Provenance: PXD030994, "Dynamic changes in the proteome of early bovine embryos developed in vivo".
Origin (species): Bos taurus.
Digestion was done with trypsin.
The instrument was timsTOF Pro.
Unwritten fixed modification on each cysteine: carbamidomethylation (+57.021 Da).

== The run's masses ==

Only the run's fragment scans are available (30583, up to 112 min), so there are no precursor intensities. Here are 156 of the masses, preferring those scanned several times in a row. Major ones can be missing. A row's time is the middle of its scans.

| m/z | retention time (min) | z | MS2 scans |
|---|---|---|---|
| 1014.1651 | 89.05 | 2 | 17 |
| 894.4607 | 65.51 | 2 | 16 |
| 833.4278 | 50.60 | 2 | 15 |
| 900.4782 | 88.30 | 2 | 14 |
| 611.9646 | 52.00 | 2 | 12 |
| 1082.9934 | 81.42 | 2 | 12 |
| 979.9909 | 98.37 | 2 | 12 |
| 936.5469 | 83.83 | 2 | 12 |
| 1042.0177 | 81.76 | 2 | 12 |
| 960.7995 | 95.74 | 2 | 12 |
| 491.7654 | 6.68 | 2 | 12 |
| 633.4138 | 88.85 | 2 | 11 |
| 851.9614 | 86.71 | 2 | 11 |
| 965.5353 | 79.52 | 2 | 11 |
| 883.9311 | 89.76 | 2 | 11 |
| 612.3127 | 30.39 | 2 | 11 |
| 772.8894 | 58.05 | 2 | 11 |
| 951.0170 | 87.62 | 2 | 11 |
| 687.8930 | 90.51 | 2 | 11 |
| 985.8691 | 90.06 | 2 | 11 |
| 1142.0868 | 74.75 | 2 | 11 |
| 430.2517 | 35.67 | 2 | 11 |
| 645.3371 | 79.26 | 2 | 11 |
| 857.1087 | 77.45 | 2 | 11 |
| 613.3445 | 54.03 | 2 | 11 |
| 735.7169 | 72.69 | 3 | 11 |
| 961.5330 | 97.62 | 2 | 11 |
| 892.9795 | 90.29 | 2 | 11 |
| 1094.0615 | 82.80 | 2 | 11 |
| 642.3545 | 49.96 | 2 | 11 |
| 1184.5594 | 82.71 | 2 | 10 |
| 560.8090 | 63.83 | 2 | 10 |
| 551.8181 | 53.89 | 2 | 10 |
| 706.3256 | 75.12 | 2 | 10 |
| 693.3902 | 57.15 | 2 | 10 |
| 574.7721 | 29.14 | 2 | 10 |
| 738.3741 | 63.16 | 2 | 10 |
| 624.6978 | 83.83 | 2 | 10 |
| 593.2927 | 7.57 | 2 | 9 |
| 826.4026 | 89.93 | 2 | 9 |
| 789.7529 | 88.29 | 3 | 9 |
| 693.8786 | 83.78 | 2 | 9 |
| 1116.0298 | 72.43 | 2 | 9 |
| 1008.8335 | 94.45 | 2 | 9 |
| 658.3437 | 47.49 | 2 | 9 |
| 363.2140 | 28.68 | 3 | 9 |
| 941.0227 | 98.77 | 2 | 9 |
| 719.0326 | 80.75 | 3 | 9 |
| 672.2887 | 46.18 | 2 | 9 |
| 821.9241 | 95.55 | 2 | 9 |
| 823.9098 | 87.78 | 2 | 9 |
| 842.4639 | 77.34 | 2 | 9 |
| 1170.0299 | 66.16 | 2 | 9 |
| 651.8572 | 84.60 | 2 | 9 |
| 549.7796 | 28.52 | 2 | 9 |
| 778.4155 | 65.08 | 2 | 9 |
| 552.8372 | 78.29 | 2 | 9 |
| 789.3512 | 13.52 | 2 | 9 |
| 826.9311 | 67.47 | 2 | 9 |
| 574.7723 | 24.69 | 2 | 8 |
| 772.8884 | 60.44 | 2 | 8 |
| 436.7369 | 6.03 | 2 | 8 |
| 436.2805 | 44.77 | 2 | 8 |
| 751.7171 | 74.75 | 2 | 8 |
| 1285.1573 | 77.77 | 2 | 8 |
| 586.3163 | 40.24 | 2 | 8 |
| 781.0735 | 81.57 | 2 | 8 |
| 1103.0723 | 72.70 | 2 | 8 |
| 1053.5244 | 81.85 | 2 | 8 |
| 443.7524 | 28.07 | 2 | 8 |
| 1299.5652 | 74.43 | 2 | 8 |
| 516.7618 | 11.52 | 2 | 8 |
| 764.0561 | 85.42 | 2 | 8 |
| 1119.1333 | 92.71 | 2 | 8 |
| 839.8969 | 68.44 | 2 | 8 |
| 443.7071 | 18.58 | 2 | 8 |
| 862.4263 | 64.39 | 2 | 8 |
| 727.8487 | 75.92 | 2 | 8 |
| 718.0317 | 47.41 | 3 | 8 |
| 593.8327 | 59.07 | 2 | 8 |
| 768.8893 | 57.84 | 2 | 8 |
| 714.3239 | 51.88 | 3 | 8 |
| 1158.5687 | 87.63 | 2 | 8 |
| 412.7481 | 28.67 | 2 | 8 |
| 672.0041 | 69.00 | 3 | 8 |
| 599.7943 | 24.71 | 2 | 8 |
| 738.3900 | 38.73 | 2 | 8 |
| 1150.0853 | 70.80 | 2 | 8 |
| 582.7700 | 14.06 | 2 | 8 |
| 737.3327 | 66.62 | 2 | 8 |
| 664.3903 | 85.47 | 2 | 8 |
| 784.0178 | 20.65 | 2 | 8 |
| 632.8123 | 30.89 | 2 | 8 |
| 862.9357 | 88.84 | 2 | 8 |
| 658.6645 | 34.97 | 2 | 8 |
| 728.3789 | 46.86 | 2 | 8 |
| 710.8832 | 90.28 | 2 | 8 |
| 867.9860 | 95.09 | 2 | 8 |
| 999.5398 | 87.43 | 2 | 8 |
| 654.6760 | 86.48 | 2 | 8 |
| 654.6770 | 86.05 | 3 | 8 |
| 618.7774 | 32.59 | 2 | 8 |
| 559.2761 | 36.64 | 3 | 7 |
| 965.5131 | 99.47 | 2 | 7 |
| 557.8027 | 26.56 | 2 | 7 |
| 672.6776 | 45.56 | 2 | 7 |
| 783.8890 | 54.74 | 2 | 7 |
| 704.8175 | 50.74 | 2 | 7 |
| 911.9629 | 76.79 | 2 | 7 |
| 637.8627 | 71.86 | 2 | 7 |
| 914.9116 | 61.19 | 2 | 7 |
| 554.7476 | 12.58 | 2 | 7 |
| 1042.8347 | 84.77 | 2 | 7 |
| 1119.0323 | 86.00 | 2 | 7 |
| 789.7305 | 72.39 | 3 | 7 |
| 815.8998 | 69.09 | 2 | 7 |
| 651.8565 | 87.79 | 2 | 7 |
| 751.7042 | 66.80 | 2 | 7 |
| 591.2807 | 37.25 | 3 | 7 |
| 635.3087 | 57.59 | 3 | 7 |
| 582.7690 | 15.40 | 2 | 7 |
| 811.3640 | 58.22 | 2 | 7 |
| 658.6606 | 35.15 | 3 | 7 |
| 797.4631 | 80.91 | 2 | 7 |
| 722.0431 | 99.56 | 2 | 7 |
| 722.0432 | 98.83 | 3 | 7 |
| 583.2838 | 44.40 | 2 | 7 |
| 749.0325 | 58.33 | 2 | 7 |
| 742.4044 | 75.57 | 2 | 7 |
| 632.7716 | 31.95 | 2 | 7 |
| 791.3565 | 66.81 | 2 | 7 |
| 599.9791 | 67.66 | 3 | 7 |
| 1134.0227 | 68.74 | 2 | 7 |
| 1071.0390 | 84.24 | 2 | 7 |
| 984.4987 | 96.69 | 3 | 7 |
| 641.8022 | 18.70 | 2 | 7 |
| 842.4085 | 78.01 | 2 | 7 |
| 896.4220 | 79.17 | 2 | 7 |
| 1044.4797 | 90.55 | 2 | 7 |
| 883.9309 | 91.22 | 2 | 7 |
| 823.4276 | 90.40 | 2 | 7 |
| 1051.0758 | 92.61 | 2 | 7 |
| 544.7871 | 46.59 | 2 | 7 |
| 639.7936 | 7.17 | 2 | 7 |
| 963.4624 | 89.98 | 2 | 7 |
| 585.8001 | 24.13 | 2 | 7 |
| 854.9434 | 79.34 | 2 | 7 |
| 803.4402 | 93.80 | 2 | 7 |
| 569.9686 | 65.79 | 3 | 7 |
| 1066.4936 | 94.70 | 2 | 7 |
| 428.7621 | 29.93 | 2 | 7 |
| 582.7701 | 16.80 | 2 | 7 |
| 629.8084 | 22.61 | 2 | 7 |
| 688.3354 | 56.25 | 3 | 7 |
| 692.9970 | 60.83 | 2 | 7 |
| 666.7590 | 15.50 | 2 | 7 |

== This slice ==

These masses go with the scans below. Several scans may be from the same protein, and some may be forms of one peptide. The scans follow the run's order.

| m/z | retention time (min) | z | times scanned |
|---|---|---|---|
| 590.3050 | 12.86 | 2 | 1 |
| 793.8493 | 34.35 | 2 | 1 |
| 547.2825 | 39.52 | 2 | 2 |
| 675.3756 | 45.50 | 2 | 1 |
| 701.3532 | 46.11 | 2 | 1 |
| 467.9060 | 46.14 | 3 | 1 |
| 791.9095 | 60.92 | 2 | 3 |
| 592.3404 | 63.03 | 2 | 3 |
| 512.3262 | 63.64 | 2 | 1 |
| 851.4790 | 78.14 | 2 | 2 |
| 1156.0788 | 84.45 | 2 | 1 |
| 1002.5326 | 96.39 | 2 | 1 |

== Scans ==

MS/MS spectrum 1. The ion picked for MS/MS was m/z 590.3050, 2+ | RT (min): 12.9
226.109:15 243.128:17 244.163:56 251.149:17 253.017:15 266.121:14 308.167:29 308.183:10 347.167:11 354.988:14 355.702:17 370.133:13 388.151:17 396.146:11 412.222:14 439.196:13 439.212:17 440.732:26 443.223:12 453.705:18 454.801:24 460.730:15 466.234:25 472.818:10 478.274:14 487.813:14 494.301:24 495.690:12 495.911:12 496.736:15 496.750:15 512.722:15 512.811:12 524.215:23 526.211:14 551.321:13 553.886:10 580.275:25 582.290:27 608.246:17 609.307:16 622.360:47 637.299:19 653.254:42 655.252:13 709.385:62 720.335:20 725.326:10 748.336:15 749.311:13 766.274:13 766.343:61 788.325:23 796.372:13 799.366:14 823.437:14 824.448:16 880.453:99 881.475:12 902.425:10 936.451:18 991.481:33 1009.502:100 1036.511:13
Interpretation: GIEGNSAGHLPK (99%)
Source protein: Zinc finger C2HC domain-containing protein 1A (ZC2HC1A, A4FUE7)
Peak annotations:
244.163,y2
266.121,int(AGH)
308.167,int(GHL)
412.222,y8++
440.732,y9++
494.301,y4
496.736,y10-NH3++
551.321,y5
622.360,y6
709.385,y7
823.437,y8
880.453,y9
936.451,b10
991.481,y10-H2O
1009.502,y10

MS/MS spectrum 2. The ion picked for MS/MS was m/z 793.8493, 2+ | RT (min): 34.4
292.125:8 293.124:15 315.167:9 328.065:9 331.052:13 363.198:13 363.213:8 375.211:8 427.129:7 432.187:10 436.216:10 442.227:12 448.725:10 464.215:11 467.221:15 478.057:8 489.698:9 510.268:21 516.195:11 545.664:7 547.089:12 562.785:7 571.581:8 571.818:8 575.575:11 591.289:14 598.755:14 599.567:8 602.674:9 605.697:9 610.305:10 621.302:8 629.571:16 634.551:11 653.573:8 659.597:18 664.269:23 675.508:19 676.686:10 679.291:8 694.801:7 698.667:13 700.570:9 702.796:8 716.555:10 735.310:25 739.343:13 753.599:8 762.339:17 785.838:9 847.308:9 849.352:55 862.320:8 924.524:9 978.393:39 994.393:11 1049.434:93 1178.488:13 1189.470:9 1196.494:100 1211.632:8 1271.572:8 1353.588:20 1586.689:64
Interpretation: YAGVFAENAEDSEGK (99%)
Source protein: C1GALT1-specific chaperone 1 (C1GALT1C1, Q3SX46)
Peak annotations:
292.125,b3
315.167,y3-H2O
489.698,y9++
591.289,b6-H2O
598.755,y11++
664.269,y6
735.310,y7
849.352,y8
978.393,y9
1049.434,y10
1178.488,y11-H2O
1196.494,y11
1586.689,precursor

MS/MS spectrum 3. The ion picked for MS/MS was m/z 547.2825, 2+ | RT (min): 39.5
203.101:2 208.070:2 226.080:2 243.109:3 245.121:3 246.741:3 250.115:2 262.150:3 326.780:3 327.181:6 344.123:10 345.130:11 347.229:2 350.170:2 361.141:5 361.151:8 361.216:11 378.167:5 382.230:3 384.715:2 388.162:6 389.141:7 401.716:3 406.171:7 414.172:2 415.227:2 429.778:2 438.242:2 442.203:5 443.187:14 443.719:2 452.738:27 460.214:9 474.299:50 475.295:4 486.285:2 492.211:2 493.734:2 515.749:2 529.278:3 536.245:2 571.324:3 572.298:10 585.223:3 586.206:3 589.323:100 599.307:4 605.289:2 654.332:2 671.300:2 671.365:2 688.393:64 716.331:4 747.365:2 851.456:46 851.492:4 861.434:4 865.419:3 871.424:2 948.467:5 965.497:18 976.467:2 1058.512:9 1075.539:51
Interpretation: QNYVDLVSR (99%)
Source protein: Enoyl-CoA delta isomerase 2 (ECI2, A0AAA9TZC7)
Peak annotations:
226.080,b2-NH3
243.109,b2
245.121,y2-NH3
262.150,y2
361.216,y3
388.162,b3-H2O
389.141,b3-NH3
406.171,b3
474.299,y4
572.298,y5-NH3
589.323,y5
671.365,y6-NH3
688.393,y6
851.456,y7
948.467,y8-NH3
965.497,y8

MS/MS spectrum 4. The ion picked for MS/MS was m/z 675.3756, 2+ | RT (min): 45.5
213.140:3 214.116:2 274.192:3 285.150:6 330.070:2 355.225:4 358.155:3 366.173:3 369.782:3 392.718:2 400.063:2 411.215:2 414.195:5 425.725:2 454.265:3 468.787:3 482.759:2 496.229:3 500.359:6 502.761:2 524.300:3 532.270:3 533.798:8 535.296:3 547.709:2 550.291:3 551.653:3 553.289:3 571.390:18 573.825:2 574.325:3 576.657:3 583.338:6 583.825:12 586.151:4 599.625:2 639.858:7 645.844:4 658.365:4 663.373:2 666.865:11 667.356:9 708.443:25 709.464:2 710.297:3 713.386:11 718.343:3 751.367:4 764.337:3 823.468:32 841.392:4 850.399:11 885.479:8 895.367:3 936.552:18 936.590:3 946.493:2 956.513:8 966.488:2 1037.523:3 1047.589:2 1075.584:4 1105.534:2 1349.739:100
Interpretation: ANVELDHAILVR (99%)
Source protein: Transducin beta-like protein 2 (TBL2, Q0P5H6)
Peak annotations:
274.192,y2
285.150,b3
358.155,int(ELD)
366.173,int(LDH)
414.195,b4
468.787,y8++
500.359,y4
524.300,y9-H2O++
571.390,y5
573.825,y10-H2O++
574.325,y10-NH3++
639.858,y11++
666.865,precursor-NH3++
708.443,y6
823.468,y7
850.399,b8
936.552,y8
1047.589,y9-H2O
1349.739,precursor

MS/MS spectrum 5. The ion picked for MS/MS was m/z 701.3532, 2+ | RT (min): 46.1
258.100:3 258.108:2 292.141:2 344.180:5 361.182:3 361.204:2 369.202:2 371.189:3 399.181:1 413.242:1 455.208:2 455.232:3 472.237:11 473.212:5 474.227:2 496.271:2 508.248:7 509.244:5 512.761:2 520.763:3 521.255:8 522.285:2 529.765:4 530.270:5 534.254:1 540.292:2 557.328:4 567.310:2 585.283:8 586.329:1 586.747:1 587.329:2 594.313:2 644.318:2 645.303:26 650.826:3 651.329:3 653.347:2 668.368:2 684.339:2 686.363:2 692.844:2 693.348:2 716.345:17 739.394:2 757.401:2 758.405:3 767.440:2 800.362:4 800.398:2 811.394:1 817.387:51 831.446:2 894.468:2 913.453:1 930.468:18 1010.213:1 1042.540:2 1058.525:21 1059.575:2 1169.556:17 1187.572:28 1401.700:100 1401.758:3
Interpretation: TLEQITAHFEGR (99%)
Source protein: Solute carrier family 2, facilitated glucose transporter member 8 (SLC2A8, P58354)
Peak annotations:
258.108,int(EQ)
344.180,b3
361.182,y3
371.189,int(LEQ)
455.208,b4-NH3
472.237,b4
508.248,y4
512.761,b9-NH3++
520.763,y9-H2O++
521.255,y9-NH3++
529.765,y9++
530.270,y9++ 13C
567.310,b5-H2O
585.283,y10-H2O++
645.303,y5
650.826,y11++
651.329,y11++ 13C
668.368,b6-H2O
686.363,b6
692.844,precursor-NH3++
693.348,precursor-NH3++ 13C
716.345,y6
739.394,b7-H2O
757.401,b7
800.362,y7-NH3
817.387,y7
894.468,b8
913.453,y8-NH3
930.468,y8
1058.525,y9
1169.556,y10-H2O
1187.572,y10
1401.700,precursor

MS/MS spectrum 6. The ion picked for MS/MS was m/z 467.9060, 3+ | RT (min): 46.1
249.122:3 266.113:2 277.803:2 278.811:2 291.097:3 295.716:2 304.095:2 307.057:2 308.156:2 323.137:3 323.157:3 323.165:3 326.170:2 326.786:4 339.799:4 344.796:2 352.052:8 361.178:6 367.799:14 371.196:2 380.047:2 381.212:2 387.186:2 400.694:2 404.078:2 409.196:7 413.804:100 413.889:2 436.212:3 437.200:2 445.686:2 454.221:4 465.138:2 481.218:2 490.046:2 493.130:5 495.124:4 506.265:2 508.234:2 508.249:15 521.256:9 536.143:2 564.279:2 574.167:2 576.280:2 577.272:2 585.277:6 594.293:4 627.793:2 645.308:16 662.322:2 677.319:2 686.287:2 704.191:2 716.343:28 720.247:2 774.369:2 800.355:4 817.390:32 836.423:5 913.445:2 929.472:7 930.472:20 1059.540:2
Same neutral mass as scan 5, in a different charge state and at about the same time. The peaks in common include that scan's y3, y4, y5, y6, y7 and y8.
Interpretation: TLEQITAHFEGR (99%)
Source protein: Solute carrier family 2, facilitated glucose transporter member 8 (SLC2A8, P58354)
Peak annotations:
323.157,y5++
326.170,b3-H2O
361.178,y3
409.196,y7++
508.249,y4
521.256,y9-NH3++
577.272,b10-NH3++
594.293,y10++
645.308,y5
716.343,y6
800.355,y7-NH3
817.390,y7
913.445,y8-NH3
930.472,y8

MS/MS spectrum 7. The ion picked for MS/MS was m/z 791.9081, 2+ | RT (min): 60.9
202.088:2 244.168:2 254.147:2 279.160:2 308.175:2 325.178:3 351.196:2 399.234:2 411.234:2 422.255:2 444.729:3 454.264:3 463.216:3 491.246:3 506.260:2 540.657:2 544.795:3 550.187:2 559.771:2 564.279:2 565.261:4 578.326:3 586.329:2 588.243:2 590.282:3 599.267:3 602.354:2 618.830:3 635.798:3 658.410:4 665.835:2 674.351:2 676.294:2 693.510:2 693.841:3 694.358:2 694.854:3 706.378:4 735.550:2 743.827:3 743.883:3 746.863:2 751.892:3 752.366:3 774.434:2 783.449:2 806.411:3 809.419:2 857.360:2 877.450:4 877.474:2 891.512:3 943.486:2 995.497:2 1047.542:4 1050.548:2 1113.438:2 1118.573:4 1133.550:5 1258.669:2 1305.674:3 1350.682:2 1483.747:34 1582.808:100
Interpretation: VPGPVQQALQSAEMK (99%)
Source protein: Hypoxia up-regulated protein 1 (HYOU1, A0A3Q1MJM1)
Peak annotations:
254.147,b3
351.196,b4
565.261,y5
578.326,b6
676.294,y6-NH3
693.841,y13++
706.378,b7
806.411,y7
877.450,y8
1133.550,y10
1305.674,b13
1483.747,y14
1582.808,precursor

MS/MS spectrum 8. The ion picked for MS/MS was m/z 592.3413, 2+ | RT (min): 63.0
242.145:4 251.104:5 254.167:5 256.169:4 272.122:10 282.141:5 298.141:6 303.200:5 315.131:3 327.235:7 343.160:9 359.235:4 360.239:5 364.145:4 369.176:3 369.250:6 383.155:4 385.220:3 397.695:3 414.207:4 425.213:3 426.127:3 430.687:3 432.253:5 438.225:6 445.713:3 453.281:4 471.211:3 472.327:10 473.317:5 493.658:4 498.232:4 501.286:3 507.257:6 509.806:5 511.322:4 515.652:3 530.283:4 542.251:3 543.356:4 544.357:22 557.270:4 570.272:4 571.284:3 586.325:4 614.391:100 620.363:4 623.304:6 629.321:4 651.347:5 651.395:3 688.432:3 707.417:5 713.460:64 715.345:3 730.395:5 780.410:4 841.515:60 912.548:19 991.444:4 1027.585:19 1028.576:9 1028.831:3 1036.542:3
Interpretation: GVDAQVAALIAR (99%)
Source protein: Mesothelin (MSLN, A6QP39)
Peak annotations:
242.145,int(VAA)
272.122,b3
343.160,b4
359.235,y3
471.211,b5
472.327,y4
543.356,y5
570.272,b6
614.391,y6
623.304,b7-H2O
713.460,y7
841.515,y8
912.548,y9
1027.585,y10

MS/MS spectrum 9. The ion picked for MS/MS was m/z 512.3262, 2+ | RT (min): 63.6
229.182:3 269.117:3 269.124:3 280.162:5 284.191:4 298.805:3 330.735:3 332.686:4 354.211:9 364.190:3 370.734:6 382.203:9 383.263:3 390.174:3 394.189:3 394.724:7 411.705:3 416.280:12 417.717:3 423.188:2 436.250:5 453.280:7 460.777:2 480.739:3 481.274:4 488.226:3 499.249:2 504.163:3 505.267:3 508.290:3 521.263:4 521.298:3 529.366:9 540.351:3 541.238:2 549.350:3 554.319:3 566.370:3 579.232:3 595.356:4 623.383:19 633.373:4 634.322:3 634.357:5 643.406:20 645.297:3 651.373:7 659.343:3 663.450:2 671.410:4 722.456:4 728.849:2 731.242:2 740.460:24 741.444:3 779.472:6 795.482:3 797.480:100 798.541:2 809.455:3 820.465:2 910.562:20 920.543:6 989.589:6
Interpretation: LLGPNLVGLK (99%)
Source protein: Mesothelin (MSLN, A6QP39)
Peak annotations:
269.124,int(GPN)
284.191,b3
370.734,y7++
382.203,int(LGPN)
383.263,int(LVGL)
416.280,y4
481.274,int(PNLVG)
529.366,y5
643.406,y6
740.460,y7
797.480,y8
910.562,y9

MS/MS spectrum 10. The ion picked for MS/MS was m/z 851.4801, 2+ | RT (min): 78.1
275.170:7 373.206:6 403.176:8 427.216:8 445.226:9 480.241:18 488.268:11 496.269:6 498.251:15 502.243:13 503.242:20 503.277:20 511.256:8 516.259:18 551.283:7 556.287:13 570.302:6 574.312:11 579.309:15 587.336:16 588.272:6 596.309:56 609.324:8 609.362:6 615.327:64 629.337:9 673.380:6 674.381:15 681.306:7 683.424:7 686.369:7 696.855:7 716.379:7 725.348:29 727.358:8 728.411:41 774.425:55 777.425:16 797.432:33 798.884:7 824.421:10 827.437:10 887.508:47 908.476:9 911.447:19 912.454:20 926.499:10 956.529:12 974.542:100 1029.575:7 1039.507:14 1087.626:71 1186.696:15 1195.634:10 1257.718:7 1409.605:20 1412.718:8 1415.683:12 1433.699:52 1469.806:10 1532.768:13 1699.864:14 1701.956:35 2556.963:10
Interpretation: LTTEAVLSLTVAEVQK (99%)
Source protein: Mesothelin (MSLN, A6QP39)
Peak annotations:
275.170,y2
403.176,int(TTEA)
427.216,b4-H2O
445.226,b4
488.268,a5
498.251,b5-H2O
503.277,y4
516.259,b5
574.312,y5
587.336,a6
615.327,b6
673.380,y6
728.411,b7
774.425,y7
797.432,b8-H2O
887.508,y8
956.529,y9-H2O
974.542,y9
1029.575,b10
1087.626,y10
1186.696,y11
1257.718,y12
1469.806,y14-H2O
1701.956,precursor

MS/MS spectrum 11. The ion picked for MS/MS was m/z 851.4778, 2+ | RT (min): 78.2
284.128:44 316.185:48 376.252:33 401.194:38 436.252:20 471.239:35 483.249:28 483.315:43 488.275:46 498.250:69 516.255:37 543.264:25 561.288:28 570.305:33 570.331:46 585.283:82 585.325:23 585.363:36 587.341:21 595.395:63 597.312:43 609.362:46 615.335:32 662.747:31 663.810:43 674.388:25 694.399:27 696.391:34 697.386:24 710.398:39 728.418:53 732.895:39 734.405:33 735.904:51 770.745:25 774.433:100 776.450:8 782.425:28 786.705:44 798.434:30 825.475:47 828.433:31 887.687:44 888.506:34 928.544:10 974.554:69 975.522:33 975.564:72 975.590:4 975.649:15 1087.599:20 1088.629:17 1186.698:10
Same precursor as scan 10 and at about the same time. Shared peaks include scan 10's b6, b7, y7, y9 and y11.
Interpretation: LTTEAVLSLTVAEVQK (90%)
Source protein: Mesothelin (MSLN, A6QP39)
Peak annotations:
316.185,b3
498.250,b5-H2O
587.341,a6
615.335,b6
710.398,b7-H2O
728.418,b7
735.904,y14-NH3++
774.433,y7
928.544,b9
974.554,y9
975.564,y9 13C
1186.698,y11

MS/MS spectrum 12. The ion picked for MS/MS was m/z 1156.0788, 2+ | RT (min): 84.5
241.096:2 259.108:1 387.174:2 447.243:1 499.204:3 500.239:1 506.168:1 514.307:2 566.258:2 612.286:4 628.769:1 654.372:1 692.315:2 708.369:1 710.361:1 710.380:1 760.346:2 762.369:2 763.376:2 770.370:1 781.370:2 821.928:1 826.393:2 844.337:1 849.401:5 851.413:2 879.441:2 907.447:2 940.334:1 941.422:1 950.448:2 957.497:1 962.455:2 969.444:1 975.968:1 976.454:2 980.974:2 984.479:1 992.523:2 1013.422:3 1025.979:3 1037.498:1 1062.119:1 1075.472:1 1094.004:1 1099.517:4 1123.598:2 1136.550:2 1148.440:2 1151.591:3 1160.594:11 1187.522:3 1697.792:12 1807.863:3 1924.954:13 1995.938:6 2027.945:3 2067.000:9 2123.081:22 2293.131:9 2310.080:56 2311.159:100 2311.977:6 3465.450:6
Interpretation: STPVPEVAQELPLTSPVEDFR (90%)
Source protein: Occludin (OCLN, A2VE81)
Peak annotations:
566.258,y4
710.380,b7
762.369,y6
849.401,y7
950.448,y8
1123.598,a11
1151.591,b11
1160.594,y10
2123.081,y19
2311.159,precursor

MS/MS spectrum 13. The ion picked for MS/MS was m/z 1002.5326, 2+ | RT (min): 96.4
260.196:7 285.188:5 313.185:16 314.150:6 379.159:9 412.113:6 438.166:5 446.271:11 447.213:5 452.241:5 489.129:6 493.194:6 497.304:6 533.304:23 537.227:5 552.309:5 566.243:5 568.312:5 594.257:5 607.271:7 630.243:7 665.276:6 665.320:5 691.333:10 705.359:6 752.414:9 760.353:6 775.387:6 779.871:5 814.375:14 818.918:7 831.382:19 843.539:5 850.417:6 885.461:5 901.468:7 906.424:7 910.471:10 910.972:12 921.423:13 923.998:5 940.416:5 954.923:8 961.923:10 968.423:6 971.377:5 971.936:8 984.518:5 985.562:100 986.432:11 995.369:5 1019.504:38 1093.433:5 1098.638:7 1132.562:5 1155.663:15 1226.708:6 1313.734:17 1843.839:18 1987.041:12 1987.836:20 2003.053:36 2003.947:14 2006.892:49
Interpretation: ALQYSQSAGIPELLSWLK (95%)
Source protein: Kynurenine/alpha-aminoadipate aminotransferase, mitochondrial (AADAT, Q5E9N4)
Peak annotations:
260.196,y2
285.188,a3
313.185,b3
379.159,int(QYS)
446.271,y3
533.304,y4
691.333,b6
760.353,b7-H2O
831.382,b8-H2O
901.468,y16-H2O++
906.424,b9
910.471,y16++
910.972,y16++ 13C
985.562,y8
1019.504,b10
1098.638,y9
1155.663,y10
1226.708,y11
1313.734,y12

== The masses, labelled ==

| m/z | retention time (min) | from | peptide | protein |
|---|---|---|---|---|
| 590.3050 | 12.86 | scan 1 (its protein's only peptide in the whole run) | GIEGNSAGHLPK | ZC2HC1A (rests on one peptide) |
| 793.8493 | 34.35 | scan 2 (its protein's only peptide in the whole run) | YAGVFAENAEDSEGK | C1GALT1C1 (rests on one peptide) |
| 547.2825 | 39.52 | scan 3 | QNYVDLVSR | ECI2 |
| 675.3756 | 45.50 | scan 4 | ANVELDHAILVR | TBL2 |
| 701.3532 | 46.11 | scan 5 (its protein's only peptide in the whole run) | TLEQITAHFEGR | SLC2A8 (rests on one peptide) |
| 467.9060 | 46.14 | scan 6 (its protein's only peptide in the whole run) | TLEQITAHFEGR | SLC2A8 (rests on one peptide) |
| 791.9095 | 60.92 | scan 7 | VPGPVQQALQSAEMK | HYOU1 |
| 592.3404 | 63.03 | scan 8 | GVDAQVAALIAR | MSLN |
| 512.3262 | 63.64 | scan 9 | LLGPNLVGLK | MSLN |
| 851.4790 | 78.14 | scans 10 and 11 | LTTEAVLSLTVAEVQK | MSLN |
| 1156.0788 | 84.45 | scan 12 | STPVPEVAQELPLTSPVEDFR | OCLN |
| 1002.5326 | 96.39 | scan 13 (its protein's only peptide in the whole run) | ALQYSQSAGIPELLSWLK | AADAT (rests on one peptide) |

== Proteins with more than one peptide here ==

- Scans 8, 9, 10 and 11: 3 peptides of Mesothelin (MSLN, A6QP39). These scans cover residues 184-195 and 304-329 of its 403 residues.